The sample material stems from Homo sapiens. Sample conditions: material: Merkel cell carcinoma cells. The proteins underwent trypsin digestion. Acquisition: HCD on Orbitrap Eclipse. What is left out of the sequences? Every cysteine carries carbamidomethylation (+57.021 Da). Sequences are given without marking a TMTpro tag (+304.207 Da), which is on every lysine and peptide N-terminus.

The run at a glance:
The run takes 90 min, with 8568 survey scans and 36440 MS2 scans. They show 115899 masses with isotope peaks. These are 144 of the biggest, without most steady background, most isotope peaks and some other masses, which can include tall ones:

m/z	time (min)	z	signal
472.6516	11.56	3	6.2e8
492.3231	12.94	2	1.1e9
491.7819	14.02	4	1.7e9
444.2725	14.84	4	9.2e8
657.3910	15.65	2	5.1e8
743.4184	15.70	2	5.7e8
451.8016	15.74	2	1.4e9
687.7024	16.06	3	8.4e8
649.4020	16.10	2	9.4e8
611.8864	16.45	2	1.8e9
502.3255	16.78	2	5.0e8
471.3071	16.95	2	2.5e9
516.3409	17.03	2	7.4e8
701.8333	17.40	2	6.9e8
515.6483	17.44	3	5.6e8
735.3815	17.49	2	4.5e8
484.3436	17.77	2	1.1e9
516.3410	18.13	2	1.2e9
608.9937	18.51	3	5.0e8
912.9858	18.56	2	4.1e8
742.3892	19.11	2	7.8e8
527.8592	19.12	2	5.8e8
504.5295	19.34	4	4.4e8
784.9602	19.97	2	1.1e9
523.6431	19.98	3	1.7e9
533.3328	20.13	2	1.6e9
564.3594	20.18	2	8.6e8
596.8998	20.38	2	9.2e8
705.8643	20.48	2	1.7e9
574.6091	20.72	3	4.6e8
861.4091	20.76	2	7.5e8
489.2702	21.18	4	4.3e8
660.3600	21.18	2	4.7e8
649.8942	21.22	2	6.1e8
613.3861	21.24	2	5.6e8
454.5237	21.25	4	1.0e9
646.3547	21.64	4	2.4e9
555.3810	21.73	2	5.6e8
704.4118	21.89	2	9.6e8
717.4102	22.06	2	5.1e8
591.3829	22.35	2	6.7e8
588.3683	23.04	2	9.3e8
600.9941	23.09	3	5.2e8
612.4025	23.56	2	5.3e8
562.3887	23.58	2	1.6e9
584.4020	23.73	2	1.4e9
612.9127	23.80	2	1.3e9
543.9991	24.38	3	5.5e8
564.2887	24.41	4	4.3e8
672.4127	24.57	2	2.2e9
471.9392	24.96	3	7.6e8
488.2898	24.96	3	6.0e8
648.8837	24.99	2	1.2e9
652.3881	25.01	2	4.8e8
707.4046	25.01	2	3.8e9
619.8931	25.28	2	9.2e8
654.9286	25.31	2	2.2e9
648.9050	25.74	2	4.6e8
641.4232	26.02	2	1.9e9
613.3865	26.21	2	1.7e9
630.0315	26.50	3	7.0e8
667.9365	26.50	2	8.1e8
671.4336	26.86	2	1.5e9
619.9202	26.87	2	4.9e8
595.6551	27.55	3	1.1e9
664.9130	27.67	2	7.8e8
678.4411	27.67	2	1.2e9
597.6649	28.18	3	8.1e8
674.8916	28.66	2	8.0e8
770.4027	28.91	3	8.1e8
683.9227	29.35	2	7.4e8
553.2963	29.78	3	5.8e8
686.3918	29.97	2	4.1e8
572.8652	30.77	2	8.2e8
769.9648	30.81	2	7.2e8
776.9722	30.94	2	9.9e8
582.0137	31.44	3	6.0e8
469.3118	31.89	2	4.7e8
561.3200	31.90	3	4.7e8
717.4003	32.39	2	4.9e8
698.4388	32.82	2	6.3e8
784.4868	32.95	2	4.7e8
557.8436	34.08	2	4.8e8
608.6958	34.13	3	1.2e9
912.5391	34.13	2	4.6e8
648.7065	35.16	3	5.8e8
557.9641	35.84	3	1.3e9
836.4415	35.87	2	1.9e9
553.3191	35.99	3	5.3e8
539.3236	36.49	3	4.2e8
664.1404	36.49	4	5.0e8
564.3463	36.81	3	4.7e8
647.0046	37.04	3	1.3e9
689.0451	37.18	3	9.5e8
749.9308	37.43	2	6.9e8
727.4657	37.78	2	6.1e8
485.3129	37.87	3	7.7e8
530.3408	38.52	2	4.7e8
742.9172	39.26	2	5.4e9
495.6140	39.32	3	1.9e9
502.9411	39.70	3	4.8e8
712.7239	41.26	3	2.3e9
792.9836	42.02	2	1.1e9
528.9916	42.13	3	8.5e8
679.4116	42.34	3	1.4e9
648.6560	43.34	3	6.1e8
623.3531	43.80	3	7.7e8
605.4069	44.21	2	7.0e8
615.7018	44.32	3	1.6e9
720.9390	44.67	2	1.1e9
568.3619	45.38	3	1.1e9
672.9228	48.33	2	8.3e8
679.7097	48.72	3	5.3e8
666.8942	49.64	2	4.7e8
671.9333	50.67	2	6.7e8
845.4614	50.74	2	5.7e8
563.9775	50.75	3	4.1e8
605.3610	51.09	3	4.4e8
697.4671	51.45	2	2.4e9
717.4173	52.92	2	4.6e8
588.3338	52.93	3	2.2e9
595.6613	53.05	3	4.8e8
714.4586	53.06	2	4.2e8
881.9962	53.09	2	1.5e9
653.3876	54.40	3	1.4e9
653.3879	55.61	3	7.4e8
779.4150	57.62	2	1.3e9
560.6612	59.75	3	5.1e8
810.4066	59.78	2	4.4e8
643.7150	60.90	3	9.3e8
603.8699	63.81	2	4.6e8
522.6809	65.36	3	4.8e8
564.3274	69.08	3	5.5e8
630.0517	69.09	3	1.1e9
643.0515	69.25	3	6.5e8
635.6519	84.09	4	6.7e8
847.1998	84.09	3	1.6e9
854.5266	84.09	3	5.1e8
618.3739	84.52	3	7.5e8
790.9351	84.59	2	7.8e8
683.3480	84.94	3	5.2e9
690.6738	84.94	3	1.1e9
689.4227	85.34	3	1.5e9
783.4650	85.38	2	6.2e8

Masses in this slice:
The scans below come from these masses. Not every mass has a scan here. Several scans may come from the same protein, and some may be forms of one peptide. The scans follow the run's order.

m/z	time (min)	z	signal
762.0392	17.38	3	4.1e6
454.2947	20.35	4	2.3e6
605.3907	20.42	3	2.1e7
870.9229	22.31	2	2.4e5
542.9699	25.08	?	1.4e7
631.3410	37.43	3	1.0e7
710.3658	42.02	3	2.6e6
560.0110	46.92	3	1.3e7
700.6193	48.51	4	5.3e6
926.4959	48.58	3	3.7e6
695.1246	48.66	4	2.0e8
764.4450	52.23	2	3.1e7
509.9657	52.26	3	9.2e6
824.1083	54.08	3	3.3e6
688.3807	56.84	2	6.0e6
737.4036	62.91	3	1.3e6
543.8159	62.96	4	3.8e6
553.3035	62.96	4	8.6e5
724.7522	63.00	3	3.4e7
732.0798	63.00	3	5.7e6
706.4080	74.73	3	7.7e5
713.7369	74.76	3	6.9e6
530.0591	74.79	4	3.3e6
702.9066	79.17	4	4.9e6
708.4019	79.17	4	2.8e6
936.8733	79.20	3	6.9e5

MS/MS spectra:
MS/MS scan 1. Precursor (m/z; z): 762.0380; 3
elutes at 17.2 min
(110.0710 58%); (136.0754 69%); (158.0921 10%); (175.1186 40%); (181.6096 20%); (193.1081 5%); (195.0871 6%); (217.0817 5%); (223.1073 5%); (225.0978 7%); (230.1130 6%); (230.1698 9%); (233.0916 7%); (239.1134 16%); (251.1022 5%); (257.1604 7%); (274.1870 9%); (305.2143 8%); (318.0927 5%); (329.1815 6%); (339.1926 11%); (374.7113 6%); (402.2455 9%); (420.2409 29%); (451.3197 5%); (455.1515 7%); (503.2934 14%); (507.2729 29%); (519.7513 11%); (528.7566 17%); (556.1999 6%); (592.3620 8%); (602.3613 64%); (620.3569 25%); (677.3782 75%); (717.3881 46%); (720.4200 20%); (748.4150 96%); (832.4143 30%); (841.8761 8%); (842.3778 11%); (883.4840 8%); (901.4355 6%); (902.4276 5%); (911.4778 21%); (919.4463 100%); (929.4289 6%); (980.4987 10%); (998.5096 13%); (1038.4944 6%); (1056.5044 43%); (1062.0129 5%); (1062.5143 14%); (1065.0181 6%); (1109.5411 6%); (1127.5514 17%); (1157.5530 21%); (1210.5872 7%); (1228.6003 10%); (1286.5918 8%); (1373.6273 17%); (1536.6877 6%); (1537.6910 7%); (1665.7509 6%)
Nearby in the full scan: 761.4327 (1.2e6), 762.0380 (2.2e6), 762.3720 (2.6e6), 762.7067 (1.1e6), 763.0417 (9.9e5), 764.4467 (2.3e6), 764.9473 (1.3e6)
Fragment assignments:
919.4463: y8
748.4150: b5
677.3782: b4
136.0754: imm(Y)
602.3613: y5
110.0710: imm(H)
717.3881: y6
1056.5044: y9
175.1186: y1
832.4143: y7
507.2729: b2
420.2409: b1
620.3569: b3
1157.5530: y10
911.4778: b6
720.4200: a5
1373.6273: y12
1127.5514: b8
528.7566: y9++
239.1134: int(TH)
503.2934: y4
998.5096: b7
842.3778: b13++ M+1
519.7513: y9-H2O++
1228.6003: b9
980.4987: b7-H2O
158.0921: y1-NH3
274.1870: y2
402.2455: y3
841.8761: b13++
1286.5918: y11
592.3620: a3
883.4840: a6
305.2143: whole tag
233.0916: int(YS-H2O)
1537.6910: y13 M+1
225.0978: int(HS)
257.1604: y2-NH3
455.1515: int(HSDD)
1210.5872: b9-H2O
1536.6877: y13
1109.5411: b8-H2O
230.1130: int(TQ)
901.4355: y8-H2O
1038.4944: y9-H2O
329.1815: int(VTQ)
318.0927: int(SDD)
251.1022: int(YS)
902.4276: y8-NH3
223.1073: int(YS-CO)
217.0817: int(SE)
Candidate peptides:
  DSLGAYSETHSDDVTQVR, very strong

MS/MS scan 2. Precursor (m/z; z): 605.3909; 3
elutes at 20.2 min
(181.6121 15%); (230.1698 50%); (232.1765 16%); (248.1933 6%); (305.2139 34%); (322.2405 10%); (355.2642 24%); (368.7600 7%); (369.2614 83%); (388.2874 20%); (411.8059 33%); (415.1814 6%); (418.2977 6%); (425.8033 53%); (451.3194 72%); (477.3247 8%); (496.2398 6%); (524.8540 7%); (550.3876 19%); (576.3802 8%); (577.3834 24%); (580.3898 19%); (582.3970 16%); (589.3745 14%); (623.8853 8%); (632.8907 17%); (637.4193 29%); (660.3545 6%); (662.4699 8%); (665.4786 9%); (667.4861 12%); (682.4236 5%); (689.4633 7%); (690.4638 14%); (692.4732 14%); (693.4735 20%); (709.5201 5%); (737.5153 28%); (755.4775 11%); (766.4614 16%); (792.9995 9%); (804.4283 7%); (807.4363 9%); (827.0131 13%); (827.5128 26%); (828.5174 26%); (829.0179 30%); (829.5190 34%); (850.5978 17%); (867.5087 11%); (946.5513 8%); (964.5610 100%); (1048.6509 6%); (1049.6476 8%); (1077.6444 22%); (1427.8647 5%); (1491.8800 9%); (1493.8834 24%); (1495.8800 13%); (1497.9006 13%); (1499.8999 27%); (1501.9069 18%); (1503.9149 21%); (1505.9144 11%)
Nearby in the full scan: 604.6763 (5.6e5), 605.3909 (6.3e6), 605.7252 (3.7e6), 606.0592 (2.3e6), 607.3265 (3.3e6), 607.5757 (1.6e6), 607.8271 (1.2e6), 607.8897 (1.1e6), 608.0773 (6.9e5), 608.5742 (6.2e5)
Fragment assignments:
964.5610: y6
369.2614: b1++
451.3194: y1
425.8033: b2++
305.2139: whole tag
637.4193: y3
737.5153: b1
1077.6444: y7
550.3876: y2
632.8907: b6++
850.5978: b2
766.4614: y4
589.3745: b5++
867.5087: y5
623.8853: b6-H2O++
946.5513: y6-H2O
524.8540: b4++
415.1814: int(PTES)
709.5201: a1
682.4236: b7++
Candidate peptides:
  KIPTESVK, very strong

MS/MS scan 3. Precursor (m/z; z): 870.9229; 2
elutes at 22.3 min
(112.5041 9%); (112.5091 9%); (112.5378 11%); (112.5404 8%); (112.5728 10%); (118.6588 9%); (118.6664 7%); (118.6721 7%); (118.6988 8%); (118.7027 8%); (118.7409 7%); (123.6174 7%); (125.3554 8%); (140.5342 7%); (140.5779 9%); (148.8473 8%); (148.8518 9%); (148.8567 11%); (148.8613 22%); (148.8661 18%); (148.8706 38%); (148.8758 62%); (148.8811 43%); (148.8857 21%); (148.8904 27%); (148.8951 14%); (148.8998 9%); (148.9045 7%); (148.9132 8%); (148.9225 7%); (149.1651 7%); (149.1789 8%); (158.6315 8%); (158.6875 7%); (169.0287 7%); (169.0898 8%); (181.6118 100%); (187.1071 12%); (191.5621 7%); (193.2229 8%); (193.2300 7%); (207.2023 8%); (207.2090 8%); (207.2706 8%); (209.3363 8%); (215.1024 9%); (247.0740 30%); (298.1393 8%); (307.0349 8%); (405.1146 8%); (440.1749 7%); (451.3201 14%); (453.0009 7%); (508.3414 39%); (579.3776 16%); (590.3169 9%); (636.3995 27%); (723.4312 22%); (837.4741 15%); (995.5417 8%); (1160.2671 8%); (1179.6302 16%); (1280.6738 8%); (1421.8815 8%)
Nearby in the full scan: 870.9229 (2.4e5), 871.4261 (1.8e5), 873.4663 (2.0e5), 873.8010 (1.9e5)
Fragment assignments: no assignments
Candidate peptides: not identified

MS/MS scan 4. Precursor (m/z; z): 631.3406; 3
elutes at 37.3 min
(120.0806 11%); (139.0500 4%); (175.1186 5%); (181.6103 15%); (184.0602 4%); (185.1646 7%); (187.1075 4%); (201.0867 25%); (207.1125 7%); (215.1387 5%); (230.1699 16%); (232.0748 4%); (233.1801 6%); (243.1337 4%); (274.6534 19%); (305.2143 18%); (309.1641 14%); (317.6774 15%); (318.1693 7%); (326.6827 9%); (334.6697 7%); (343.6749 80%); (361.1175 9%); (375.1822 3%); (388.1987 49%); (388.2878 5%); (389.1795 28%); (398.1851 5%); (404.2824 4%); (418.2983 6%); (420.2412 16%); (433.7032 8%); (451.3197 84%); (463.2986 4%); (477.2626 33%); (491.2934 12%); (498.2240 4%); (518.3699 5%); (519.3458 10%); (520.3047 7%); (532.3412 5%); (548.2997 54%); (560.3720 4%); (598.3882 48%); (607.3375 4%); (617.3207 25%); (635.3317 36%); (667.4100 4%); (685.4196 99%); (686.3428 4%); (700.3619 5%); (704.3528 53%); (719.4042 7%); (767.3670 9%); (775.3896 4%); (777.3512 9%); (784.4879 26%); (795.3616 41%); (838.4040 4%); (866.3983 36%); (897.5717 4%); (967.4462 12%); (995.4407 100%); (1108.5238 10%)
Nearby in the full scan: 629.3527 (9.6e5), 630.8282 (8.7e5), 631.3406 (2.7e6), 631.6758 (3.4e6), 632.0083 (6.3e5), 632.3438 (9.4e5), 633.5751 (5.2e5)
Fragment assignments:
995.4407: b7
685.4196: y3
451.3197: y1
548.2997: b3
598.3882: y2
795.3616: b5
866.3983: b6
635.3317: b4
477.2626: b2
784.4879: y4
617.3207: b4-H2O
201.0867: int(AE)
305.2143: whole tag
420.2412: b1
967.4462: a7
120.0806: imm(F)
1108.5238: b8
361.1175: int(CAE)
767.3670: a5
777.3512: b5-H2O
520.3047: a3
215.1387: int(EL-CO)
232.0748: int(CA)
897.5717: y5
838.4040: a6
607.3375: a4
667.4100: y3-H2O
187.1075: int(VS)
243.1337: int(EL)
Candidate peptides:
  DGASCAELVSFK, very strong

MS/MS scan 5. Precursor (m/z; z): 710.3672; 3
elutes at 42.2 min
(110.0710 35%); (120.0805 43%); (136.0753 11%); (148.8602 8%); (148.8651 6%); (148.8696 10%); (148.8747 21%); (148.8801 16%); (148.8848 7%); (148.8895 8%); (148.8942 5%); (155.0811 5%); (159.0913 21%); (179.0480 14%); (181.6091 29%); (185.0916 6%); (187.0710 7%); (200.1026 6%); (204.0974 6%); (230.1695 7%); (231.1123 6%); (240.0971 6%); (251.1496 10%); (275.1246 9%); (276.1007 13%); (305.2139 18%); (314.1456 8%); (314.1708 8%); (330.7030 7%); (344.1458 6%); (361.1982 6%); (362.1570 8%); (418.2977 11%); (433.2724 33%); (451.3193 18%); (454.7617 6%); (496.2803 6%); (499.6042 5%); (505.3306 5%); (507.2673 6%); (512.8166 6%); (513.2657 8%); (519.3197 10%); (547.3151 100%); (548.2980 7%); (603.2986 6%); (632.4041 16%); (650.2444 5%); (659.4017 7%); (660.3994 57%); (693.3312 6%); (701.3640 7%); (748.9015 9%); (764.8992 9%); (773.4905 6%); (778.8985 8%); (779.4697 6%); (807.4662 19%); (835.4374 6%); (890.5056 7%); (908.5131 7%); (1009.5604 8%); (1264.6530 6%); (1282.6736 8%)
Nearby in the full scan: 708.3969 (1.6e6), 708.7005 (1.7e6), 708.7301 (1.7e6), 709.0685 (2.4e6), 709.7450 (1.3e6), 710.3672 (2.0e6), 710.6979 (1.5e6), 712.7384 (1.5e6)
Fragment assignments:
547.3151: b2
660.3994: b3
120.0805: imm(F)
110.0710: imm(H)
433.2724: b1
159.0913: imm(W)
807.4662: b4
305.2139: whole tag
632.4041: a3
251.1496: int(HL)
519.3197: a2
275.1246: int(HH)
314.1456: y3-H2O
1282.6736: b8
778.8985: b10++
1009.5604: b6
362.1570: int(SHH)
701.3640: b9-H2O++
890.5056: b5-H2O
908.5131: b5
187.0710: y2-NH3
693.3312: y6-NH3
344.1458: int(SHH-H2O)
1264.6530: b8-H2O
204.0974: y2
835.4374: b11++
200.1026: int(QA)
507.2673: int(HLQQ)
779.4697: a4
Candidate peptides:
  QNLFTTWSHHLQQAN, very strong

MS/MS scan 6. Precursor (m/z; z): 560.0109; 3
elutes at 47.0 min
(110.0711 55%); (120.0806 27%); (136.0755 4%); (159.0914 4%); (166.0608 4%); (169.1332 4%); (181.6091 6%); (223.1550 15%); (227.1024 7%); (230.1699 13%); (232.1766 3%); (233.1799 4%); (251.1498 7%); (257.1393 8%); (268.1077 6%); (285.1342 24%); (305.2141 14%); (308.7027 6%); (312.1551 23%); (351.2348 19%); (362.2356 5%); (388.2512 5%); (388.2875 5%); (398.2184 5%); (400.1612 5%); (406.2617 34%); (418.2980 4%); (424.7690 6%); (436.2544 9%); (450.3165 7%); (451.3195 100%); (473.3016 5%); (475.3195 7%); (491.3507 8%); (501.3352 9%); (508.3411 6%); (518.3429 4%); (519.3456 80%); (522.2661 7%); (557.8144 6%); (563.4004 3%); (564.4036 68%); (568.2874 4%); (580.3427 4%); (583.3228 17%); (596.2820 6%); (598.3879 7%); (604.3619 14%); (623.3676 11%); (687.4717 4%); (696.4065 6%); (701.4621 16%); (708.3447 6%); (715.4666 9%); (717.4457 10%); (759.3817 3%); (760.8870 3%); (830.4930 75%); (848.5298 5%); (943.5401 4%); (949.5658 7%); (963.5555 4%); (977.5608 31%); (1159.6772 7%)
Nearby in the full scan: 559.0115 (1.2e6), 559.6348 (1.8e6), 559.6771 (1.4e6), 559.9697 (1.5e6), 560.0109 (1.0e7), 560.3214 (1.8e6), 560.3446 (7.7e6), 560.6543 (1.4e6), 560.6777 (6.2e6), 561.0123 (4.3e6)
Fragment assignments:
451.3195: y1
519.3456: b2
830.4930: b5
564.4036: y2
110.0711: imm(H)
406.2617: b1
977.5608: b6
120.0806: imm(F)
285.1342: int(FH)
312.1551: int(PVD)
351.2348: y3++
701.4621: y3
223.1550: int(HI-CO)
305.2141: whole tag
715.4666: b4
501.3352: b2-H2O
257.1393: int(FH-CO)
491.3507: a2
949.5658: a6
251.1498: int(HI)
1159.6772: y7
598.3879: b3-H2O
557.8144: b7++
596.2820: int(PVDFH)
424.7690: y4++
398.2184: int(FHI)
848.5298: y4
400.1612: int(DFH)
963.5555: y5
580.3427: y7++
687.4717: a4
Candidate peptides:
  TLPVDFHIK, very strong

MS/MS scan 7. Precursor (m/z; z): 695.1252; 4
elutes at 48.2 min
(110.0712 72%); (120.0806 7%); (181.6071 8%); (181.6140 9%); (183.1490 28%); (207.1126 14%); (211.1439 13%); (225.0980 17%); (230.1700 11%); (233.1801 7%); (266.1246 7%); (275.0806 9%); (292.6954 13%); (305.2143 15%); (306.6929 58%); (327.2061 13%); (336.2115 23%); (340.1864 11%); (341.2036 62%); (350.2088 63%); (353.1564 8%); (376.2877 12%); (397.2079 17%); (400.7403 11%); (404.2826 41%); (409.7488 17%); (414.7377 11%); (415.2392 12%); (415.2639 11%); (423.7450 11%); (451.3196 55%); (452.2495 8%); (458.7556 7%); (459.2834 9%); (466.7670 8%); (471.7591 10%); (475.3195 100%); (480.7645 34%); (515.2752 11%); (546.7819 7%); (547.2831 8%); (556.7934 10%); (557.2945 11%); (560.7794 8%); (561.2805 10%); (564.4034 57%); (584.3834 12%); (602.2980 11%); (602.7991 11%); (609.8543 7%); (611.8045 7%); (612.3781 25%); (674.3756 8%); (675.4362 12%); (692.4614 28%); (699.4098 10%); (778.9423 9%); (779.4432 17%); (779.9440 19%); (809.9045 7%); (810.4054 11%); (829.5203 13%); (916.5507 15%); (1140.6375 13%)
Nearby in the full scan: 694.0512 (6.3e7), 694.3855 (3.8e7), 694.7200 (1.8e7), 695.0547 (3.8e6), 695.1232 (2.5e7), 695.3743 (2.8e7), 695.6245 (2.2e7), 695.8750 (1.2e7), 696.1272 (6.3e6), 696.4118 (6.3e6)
Fragment assignments:
475.3195: b2
110.0712: imm(H)
350.2088: b4++
341.2036: b4-H2O++
306.6929: b3++
564.4034: y2
451.3196: y1
404.2826: b1
480.7645: b6++
692.4614: y3
183.1490: int(PI-CO)
612.3781: b3
225.0980: int(HS)
397.2079: int(PIEG)
916.5507: y5
305.2143: whole tag
829.5203: y4
211.1439: int(PI)
584.3834: a3
376.2877: a1
675.4362: y3-NH3
415.2392: b5-H2O++ M+1
415.2639: y4++
414.7377: b5-H2O++
340.1864: int(PIE)
423.7450: b5++
602.7991: b8-H2O++ M+1
602.2980: b8-H2O++
561.2805: b7++ M+1
471.7591: b6-H2O++
699.4098: b4
275.0806: int(NC)
778.9423: y11++
560.7794: b7++
353.1564: int(SHQ)
120.0806: imm(F)
266.1246: int(HQ)
Candidate peptides:
  VAHSFNCTPIEGMLSHQLK, very strong

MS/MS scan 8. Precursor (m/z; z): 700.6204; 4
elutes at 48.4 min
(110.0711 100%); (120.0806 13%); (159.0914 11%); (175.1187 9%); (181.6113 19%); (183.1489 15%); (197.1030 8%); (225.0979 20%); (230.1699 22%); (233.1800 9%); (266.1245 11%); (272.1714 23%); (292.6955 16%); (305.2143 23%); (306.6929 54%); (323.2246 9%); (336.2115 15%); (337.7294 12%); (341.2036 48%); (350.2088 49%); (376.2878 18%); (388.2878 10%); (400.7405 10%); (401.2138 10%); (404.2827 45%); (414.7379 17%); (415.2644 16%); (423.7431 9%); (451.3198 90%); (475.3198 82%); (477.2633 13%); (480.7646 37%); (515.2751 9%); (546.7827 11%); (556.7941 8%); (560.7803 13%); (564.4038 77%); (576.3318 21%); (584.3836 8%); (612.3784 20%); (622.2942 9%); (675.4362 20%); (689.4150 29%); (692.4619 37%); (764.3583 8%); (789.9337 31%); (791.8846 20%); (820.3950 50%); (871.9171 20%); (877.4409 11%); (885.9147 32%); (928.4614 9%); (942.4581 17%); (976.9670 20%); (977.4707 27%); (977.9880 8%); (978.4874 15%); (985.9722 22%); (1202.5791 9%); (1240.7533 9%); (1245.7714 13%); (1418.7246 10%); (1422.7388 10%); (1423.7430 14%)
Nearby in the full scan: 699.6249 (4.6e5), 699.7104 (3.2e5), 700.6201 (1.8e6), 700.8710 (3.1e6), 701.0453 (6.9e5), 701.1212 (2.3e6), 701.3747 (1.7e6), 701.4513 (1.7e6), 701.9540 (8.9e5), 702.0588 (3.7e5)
Against scan 7, the neutral mass is about 21.98 Da heavier. The peaks in common include scan 7's b4++, b5++, b6++, b7++, y1, y2, y3 and y4++. Shifted by that mass, divided by the ion's charge: that scan's y11++ to 789.9337.
Fragment assignments:
110.0711: imm(H)
451.3198: y1
475.3198: b2
564.4038: y2
306.6929: b3++
820.3950: b12++
350.2088: b4++
341.2036: b4-H2O++
404.2827: b1
480.7646: b6++
692.4619: y3
885.9147: b13++
789.9337: y11++
977.4707: b15-H2O++ M+1
305.2143: whole tag
985.9722: b15++
791.8846: b11++
612.3784: b3
976.9670: b15-H2O++
675.4362: y3-NH3
225.0979: int(HS)
376.2878: a1
942.4581: b14++
414.7379: b5-H2O++
415.2644: y4++
120.0806: imm(F)
560.7803: b7++
266.1245: int(HQ)
423.7431: b5++
197.1030: int(HS-CO)
584.3836: a3
Candidate peptides:
  VAHSFNCTPIEGMLSHQLK, carrying a sodium ion in place of a proton (+21.982 Da) at an undetermined site, strong

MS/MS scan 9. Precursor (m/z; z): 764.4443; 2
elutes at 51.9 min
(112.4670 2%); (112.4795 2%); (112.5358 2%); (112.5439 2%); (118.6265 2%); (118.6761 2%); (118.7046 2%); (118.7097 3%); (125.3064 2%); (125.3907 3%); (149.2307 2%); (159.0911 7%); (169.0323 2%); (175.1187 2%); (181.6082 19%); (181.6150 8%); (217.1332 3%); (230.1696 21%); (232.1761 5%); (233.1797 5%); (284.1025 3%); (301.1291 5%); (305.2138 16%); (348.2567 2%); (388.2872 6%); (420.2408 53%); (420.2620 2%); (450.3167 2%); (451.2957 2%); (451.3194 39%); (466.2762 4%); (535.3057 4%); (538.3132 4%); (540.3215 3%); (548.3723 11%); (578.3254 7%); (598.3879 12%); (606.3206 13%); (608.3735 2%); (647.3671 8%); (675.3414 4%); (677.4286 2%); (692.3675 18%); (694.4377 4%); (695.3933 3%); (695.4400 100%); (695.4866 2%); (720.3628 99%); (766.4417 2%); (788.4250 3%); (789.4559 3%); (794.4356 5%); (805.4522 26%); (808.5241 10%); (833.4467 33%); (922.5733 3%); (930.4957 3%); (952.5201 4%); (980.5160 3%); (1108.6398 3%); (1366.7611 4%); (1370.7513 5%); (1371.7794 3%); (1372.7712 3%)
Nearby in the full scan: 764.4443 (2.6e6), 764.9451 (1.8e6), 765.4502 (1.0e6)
Fragment assignments:
695.4400: y3
720.3628: b3
420.2408: b1
451.3194: y1
833.4467: b4
805.4522: a4
692.3675: a3
305.2138: whole tag
606.3206: b2
598.3879: y2
808.5241: y4
159.0911: imm(W)
578.3254: a2
301.1291: int(WN)
1108.6398: y6
930.4957: b5
922.5733: y5
677.4286: y3-H2O
Candidate peptides:
  DWNIPFK, very strong

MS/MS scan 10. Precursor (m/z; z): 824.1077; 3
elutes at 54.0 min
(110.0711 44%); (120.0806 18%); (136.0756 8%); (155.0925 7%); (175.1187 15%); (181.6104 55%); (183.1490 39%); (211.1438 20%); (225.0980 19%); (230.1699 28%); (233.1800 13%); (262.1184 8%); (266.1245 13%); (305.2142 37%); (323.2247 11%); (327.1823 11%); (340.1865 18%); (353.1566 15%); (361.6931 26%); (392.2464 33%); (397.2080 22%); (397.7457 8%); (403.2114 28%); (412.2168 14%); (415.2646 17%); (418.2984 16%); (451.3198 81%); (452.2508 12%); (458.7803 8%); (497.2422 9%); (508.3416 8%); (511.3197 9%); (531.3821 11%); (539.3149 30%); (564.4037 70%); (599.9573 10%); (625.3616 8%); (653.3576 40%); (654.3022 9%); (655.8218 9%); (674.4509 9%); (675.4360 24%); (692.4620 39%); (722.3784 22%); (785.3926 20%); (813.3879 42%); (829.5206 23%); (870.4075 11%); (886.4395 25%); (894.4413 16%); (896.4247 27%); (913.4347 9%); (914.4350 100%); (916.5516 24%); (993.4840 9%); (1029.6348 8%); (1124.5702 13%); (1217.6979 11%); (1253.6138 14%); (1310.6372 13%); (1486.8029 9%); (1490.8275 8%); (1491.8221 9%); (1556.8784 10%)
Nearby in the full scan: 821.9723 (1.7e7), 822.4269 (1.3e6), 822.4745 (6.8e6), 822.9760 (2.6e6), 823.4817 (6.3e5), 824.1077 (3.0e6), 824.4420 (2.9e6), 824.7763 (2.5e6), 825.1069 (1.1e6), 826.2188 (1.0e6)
Against scan 7, the neutral mass is about 307.17 Da lighter. The peaks in common include that scan's y1, y2, y3, y4, y4++ and y5. Moved by the same mass: scan 7's b4 to 392.2464 (b1 here).
Fragment assignments:
914.4350: b5
451.3198: y1
564.4037: y2
110.0711: imm(H)
813.3879: b4
653.3576: b3
692.4620: y3
183.1490: int(PI-CO)
305.2142: whole tag
392.2464: b1
539.3149: b2
896.4247: b5-H2O
886.4395: a5
675.4360: y3-NH3
916.5516: y5
829.5206: y4
397.2080: int(PIEG)
785.3926: a4
211.1438: int(PI)
225.0980: int(SH)
340.1865: int(PIE)
120.0806: imm(F)
415.2646: y4++
353.1566: int(SHQ)
1253.6138: b8
1310.6372: b9
266.1245: int(HQ)
1124.5702: b7
1217.6979: y8
1556.8784: y11
511.3197: a2
993.4840: b6-H2O
674.4509: y3-H2O
1029.6348: y6
262.1184: int(FN)
625.3616: a3
458.7803: y5++
Candidate peptides:
  SFNCTPIEGMLSHQLK, very strong

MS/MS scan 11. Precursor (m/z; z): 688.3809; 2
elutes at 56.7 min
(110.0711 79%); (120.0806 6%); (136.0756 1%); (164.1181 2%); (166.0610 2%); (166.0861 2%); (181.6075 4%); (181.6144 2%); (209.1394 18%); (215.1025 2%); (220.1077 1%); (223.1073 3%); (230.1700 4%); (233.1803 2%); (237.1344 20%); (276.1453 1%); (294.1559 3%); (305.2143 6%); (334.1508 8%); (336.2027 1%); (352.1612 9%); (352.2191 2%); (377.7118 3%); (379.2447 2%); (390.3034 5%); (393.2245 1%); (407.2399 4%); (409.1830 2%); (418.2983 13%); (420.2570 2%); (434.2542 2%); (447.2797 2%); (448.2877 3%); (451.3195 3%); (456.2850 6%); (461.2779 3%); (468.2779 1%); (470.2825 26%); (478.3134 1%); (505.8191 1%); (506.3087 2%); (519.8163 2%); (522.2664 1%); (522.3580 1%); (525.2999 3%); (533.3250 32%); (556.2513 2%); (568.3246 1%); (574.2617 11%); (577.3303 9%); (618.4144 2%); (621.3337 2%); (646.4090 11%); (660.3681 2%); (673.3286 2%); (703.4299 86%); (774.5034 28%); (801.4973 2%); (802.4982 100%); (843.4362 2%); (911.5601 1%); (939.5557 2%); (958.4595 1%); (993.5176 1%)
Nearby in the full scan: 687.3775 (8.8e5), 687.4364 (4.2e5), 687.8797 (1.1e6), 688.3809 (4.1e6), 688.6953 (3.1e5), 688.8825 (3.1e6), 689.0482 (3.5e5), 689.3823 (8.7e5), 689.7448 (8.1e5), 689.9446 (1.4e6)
Fragment assignments:
802.4982: b5
703.4299: b4
110.0711: imm(H)
533.3250: b2
774.5034: a5
470.2825: b6++
237.1344: int(VH)
209.1394: int(VH-CO)
418.2983: b1
646.4090: b3
574.2617: y5
577.3303: b8++
352.1612: int(HVD)
120.0806: imm(F)
305.2143: whole tag
390.3034: a1
407.2399: int(LGVH)
461.2779: b6-H2O++
223.1073: y2
294.1559: int(GVH)
556.2513: y5-H2O
166.0861: y1
843.4362: y8
409.1830: int(HVDG)
215.1025: int(VD)
618.4144: a3
519.8163: b7++
939.5557: b6
673.3286: y6
336.2027: int(VHV)
911.5601: a6
958.4595: y9
568.3246: b8-H2O++
393.2245: int(GVHV)
Candidate peptides:
  IDLGVHVDGF, very strong

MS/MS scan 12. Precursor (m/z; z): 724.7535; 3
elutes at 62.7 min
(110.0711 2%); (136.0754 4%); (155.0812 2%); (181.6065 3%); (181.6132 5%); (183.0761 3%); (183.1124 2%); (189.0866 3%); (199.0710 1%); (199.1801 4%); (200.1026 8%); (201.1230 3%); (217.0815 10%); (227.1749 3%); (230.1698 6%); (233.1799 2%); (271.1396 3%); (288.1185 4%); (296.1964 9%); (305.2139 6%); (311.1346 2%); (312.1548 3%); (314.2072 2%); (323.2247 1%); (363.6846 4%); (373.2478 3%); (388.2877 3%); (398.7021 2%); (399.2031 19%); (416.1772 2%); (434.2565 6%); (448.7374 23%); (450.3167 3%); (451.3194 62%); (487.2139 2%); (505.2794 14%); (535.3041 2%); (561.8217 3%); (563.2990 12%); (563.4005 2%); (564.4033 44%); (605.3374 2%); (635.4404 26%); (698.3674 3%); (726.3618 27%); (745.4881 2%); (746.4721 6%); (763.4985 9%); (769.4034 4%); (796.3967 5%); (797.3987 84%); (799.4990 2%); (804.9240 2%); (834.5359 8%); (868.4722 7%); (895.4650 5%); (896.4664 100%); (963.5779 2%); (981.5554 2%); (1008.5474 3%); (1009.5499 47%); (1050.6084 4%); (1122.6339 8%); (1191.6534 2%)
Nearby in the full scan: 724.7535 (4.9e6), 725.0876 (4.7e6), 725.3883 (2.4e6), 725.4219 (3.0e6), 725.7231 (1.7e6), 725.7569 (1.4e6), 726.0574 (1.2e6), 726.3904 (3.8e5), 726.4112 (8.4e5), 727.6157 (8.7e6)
Fragment assignments:
896.4664: b5
797.3987: b4
451.3194: y1
1009.5499: b6
564.4033: y2
726.3618: b3
635.4404: y3
563.2990: b2
217.0815: int(SE)
296.1964: int(LIS-H2O)
763.4985: y4
200.1026: int(AQ)
1122.6339: b7
834.5359: y5
868.4722: a5
746.4721: y4-NH3
305.2139: whole tag
434.2565: b1
769.4034: a4
1050.6084: y7
136.0754: imm(Y)
199.1801: int(LI-CO)
288.1185: int(SEA)
201.1230: int(IS)
271.1396: int(AQA)
189.0866: int(SE-CO)
698.3674: a3
227.1749: int(LI)
183.1124: int(IS-H2O)
981.5554: a6
745.4881: y4-H2O
1191.6534: b8-H2O
963.5779: y6
314.2072: int(LIS)
416.1772: int(SEAQ)
535.3041: a2
199.0710: int(SE-H2O)
Candidate peptides:
  EEYAVLISEAQAIK, very strong

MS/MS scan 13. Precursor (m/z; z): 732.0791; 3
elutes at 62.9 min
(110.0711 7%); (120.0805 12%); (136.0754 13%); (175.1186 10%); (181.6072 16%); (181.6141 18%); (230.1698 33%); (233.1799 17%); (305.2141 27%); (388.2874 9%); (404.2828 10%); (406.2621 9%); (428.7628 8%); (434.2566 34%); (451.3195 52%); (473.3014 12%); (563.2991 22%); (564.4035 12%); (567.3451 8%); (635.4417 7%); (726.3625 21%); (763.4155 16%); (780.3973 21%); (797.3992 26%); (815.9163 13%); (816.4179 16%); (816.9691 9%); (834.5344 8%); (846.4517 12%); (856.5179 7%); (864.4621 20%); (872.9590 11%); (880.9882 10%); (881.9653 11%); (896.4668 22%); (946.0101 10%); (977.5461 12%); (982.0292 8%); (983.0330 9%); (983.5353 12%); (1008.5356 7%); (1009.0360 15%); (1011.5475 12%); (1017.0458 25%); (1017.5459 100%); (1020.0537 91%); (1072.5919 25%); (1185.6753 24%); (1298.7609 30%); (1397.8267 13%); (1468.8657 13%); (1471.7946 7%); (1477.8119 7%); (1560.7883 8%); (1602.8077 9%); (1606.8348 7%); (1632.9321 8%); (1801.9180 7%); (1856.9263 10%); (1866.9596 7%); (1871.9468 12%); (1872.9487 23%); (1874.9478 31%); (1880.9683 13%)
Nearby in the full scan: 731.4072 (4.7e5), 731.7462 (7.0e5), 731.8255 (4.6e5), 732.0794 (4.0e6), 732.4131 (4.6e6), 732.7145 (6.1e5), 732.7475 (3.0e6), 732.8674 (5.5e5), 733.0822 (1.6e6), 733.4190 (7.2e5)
Relative to scan 12, the neutral mass is about 21.98 Da heavier. The peaks in common include that scan's b2, b3, b4, b5, y1, y2, y3 and y5. Shifted by that mass: scan 12's y7 to 1072.5919.
Fragment assignments:
451.3195: y1
434.2566: b1
1298.7609: y9
305.2141: whole tag
797.3992: b4
1072.5919: y7
1185.6753: y8
563.2991: b2
896.4668: b5
726.3625: b3
1397.8267: y10
1468.8657: y11
136.0754: imm(Y)
564.4035: y2
880.9882: y13++
406.2621: a1
834.5344: y5
635.4417: y3
Candidate peptides:
  EEYAVLISEAQAIK with a sodium ion in place of a proton (+21.982 Da) (unlocalised), strong

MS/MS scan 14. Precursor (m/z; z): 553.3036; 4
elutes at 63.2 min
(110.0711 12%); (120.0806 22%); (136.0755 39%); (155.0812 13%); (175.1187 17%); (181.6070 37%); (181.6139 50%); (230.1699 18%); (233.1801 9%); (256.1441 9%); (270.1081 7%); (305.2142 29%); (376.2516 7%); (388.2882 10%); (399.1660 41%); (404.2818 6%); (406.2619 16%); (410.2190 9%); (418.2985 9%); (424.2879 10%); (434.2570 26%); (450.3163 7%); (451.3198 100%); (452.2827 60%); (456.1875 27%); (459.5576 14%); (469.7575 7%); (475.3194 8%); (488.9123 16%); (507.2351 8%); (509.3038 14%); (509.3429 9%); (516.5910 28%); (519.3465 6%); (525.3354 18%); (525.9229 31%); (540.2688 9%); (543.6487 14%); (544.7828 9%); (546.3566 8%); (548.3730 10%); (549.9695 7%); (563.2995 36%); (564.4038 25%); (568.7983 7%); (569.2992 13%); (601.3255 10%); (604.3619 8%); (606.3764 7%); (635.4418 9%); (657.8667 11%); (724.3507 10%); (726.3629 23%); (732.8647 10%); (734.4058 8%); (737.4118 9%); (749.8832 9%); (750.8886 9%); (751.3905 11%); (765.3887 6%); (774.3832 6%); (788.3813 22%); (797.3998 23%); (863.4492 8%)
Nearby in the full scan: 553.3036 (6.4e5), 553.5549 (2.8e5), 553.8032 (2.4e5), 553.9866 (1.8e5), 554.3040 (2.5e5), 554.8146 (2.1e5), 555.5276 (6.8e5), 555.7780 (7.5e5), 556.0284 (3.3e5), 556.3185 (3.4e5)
Compared with scan 12, this peptide measures about 37.95 Da heavier. Recurring here: that scan's b1, b2, b3, b4, y1, y2 and y3.
Fragment assignments:
451.3198: y1
136.0755: imm(Y)
563.2995: b2
305.2142: whole tag
434.2570: b1
564.4038: y2
726.3629: b3
797.3998: b4
406.2619: a1
657.8667: y9++
601.3255: y8++
544.7828: y7++
635.4418: y3
734.4058: y11-NH3++
Candidate peptides:
  EEYAVLISEAQAIK with a calcium ion in place of two protons (+37.947 Da) (unlocalised), strong

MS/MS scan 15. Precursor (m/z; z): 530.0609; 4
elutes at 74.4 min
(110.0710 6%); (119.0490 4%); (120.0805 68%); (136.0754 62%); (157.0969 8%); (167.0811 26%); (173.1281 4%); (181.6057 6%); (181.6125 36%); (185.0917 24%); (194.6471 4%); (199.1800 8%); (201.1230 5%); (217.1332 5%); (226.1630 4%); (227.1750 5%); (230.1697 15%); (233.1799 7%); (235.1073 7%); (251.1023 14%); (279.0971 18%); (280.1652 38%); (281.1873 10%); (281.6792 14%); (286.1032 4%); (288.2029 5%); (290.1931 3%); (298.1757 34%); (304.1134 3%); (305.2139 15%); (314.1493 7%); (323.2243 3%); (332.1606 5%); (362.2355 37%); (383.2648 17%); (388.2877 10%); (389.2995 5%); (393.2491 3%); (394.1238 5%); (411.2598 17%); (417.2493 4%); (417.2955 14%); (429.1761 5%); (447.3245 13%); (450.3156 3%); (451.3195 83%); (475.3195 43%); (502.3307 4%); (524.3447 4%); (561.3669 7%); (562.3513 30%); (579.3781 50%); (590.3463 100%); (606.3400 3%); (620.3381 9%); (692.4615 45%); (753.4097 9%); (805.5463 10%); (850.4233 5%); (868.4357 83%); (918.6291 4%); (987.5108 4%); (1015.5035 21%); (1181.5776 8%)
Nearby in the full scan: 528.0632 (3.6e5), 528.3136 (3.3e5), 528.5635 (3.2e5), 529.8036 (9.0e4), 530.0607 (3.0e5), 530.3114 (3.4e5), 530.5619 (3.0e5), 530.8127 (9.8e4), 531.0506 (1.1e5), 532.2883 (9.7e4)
Fragment assignments:
590.3463: b3
451.3195: y1
868.4357: b5
120.0805: imm(F)
136.0754: imm(Y)
579.3781: y2
692.4615: y3
475.3195: b2
280.1652: int(PSL-H2O)
362.2355: b1
298.1757: int(PSL)
562.3513: a3
167.0811: int(PS-H2O)
185.0917: int(PS)
1015.5035: b6
279.0971: int(DY)
411.2598: int(PSLI)
305.2139: whole tag
281.6792: y2-NH3++
251.1023: int(DY-CO)
447.3245: a2
805.5463: y4
753.4097: b4
157.0969: int(PS-CO)
1181.5776: b8-H2O
199.1800: int(LI-CO)
561.3669: y2-H2O
314.1493: int(FPS-H2O)
394.1238: int(DYD)
227.1750: int(LI)
201.1230: int(SL)
850.4233: b5-H2O
332.1606: int(FPS)
987.5108: a6
918.6291: y5
524.3447: int(PSLIL)
226.1630: y1++
173.1281: int(SL-CO)
290.1931: y2++
Candidate peptides:
  GIDYDFPSLILQK, very strong

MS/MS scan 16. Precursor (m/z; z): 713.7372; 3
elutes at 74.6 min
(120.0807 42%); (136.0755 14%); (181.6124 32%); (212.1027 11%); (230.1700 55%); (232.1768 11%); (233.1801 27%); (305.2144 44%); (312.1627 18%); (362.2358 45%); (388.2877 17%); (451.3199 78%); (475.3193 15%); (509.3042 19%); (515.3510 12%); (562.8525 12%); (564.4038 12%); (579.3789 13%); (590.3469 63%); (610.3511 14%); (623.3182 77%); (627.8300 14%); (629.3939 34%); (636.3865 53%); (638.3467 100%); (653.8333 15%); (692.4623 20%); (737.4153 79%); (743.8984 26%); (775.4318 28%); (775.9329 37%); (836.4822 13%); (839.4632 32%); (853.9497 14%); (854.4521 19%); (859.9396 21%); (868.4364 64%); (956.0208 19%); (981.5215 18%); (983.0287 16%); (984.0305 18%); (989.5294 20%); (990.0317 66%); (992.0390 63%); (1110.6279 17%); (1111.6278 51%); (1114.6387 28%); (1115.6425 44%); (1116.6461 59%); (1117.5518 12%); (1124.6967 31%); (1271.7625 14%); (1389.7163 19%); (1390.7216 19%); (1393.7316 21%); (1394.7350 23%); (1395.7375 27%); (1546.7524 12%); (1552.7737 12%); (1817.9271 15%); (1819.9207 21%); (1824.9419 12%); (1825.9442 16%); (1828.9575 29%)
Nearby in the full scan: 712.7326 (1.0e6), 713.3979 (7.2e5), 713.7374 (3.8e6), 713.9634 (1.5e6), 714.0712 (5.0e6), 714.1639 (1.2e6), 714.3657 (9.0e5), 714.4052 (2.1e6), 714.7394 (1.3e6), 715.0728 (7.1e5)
Fragment assignments: no assignments
Candidate peptides: no confident match

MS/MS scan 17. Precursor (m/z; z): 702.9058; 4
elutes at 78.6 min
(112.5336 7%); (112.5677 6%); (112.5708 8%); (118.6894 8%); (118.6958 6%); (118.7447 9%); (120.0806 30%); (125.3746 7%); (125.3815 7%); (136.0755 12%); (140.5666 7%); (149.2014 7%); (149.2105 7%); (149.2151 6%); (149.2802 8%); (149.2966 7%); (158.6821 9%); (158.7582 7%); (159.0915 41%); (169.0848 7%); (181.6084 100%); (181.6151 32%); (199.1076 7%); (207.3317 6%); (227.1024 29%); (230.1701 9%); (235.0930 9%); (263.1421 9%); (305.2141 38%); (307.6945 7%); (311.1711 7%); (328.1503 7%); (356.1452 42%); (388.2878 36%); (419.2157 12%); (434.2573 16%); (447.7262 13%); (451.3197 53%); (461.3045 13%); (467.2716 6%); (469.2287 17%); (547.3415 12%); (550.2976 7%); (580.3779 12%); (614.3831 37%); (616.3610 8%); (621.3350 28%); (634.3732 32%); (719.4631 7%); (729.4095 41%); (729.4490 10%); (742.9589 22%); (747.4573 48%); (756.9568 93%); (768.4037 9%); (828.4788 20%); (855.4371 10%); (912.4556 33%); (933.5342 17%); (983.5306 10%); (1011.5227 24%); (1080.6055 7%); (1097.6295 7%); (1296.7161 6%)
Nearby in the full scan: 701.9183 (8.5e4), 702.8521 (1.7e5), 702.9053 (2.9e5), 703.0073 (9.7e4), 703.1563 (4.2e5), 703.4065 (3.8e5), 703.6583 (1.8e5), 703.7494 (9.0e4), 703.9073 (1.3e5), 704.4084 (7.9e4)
Fragment assignments:
756.9568: b7++
451.3197: y1
747.4573: b4
356.1452: int(PEE)
729.4095: y3
159.0915: imm(W)
305.2141: whole tag
614.3831: y2
634.3732: b3
120.0806: imm(F)
227.1024: int(PE)
828.4788: y4
933.5342: b5
469.2287: int(PEEL)
434.2573: b1
547.3415: b2
580.3779: int(FK)
136.0755: imm(Y)
729.4490: b4-H2O
616.3610: b3-H2O
719.4631: a4
1080.6055: b6
199.1076: int(PE-CO)
307.6945: y2++
Candidate peptides:
  EISLWFKPEELVDYK, very strong

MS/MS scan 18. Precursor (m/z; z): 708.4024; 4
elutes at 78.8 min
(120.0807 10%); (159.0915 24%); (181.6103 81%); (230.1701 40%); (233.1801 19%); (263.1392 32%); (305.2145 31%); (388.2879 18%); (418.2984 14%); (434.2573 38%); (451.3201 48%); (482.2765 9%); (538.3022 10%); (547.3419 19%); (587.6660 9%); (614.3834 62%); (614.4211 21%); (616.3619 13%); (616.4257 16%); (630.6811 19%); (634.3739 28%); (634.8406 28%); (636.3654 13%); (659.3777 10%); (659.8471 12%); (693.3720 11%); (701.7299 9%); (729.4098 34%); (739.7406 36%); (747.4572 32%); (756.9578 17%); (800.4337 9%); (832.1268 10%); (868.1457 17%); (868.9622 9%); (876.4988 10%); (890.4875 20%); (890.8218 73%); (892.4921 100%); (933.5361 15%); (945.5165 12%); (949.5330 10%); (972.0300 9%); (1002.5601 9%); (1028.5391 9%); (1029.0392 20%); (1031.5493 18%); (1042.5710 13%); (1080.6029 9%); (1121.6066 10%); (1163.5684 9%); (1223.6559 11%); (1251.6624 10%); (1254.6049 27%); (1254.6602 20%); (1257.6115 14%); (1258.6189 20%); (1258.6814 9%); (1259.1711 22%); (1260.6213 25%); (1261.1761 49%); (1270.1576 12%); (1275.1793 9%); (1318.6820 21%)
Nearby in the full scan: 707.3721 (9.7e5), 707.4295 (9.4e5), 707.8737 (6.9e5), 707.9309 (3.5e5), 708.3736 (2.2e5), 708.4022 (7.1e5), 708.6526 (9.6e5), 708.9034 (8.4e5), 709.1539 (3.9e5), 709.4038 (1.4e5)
Against scan 17, this peptide measures about 21.99 Da heavier. Recurring here: scan 17's b3, b4, b5, b6, b7++, y1, y2 and y3.
Fragment assignments:
614.3834: y2
451.3201: y1
434.2573: b1
729.4098: y3
747.4572: b4
305.2145: whole tag
634.3739: b3
159.0915: imm(W)
1318.6820: y8
547.3419: b2
756.9578: b7++
933.5361: b5
616.3619: b3-H2O
1042.5710: y11++
659.8471: y8++
945.5165: b10++
120.0807: imm(F)
949.5330: y10++
1080.6029: b6
Candidate peptides:
  EISLWFKPEELVDYK with a sodium ion in place of a proton (+21.982 Da) (unlocalised), strong

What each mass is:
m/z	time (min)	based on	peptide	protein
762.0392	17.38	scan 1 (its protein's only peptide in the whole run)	DSLGAYSETHSDDVTQVR	WDR89 (rests on one peptide)
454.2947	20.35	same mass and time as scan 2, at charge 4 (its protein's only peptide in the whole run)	KIPTESVK	TMTC3 (rests on one peptide)
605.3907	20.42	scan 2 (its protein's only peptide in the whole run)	KIPTESVK	TMTC3 (rests on one peptide)
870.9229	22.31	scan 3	unassigned	-
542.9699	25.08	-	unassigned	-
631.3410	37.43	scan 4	DGASCAELVSFK	PCID2
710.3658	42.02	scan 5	QNLFTTWSHHLQQAN	DYNC1H1
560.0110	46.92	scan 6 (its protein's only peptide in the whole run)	TLPVDFHIK	L3MBTL2 (rests on one peptide)
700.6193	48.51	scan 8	VAHSFNCTPIEGMLSHQLK and a sodium ion in place of a proton (+21.982 Da), position not fixed by the fragments	PA2G4
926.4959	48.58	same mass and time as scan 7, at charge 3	VAHSFNCTPIEGMLSHQLK	PA2G4
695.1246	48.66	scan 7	VAHSFNCTPIEGMLSHQLK	PA2G4
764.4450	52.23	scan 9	DWNIPFK	NIFK
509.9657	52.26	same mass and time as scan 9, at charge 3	DWNIPFK	NIFK
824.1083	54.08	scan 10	SFNCTPIEGMLSHQLK	PA2G4
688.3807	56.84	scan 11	IDLGVHVDGF	PA2G4
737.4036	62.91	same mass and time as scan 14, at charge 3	EEYAVLISEAQAIK with a calcium ion in place of two protons (+37.947 Da); the site is not settled	DYNC1H1
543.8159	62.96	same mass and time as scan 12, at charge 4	EEYAVLISEAQAIK	DYNC1H1
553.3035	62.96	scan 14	EEYAVLISEAQAIK with a calcium ion in place of two protons (+37.947 Da); the site is not settled	DYNC1H1
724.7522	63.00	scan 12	EEYAVLISEAQAIK	DYNC1H1
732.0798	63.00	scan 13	EEYAVLISEAQAIK plus a sodium ion in place of a proton (+21.982 Da), site not determined	DYNC1H1
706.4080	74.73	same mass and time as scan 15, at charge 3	GIDYDFPSLILQK	NIFK
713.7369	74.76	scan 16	unassigned	-
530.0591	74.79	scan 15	GIDYDFPSLILQK	NIFK
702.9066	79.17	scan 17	EISLWFKPEELVDYK	NME2
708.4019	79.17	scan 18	EISLWFKPEELVDYK with a sodium ion in place of a proton (+21.982 Da) (unlocalised)	NME2
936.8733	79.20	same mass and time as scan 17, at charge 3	EISLWFKPEELVDYK	NME2

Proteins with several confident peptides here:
- Scans 5, 12, 13 and 14: 2 peptides of Cytoplasmic dynein 1 heavy chain 1 (DYNC1H1, Q14204). These scans cover residues 3449-3462 and 3526-3540 of its 4646 residues.
- Scans 7, 8, 10 and 11: 3 peptides of Proliferation-associated protein 2G4 (PA2G4, Q9UQ80). These scans cover residues 108-117 and 173-191 of its 394 residues.
- Scans 9 and 15: 2 peptides of MKI67 FHA domain-interacting nucleolar phosphoprotein (NIFK, Q9BYG3). These scans cover residues 133-139 and 180-192 of its 293 residues.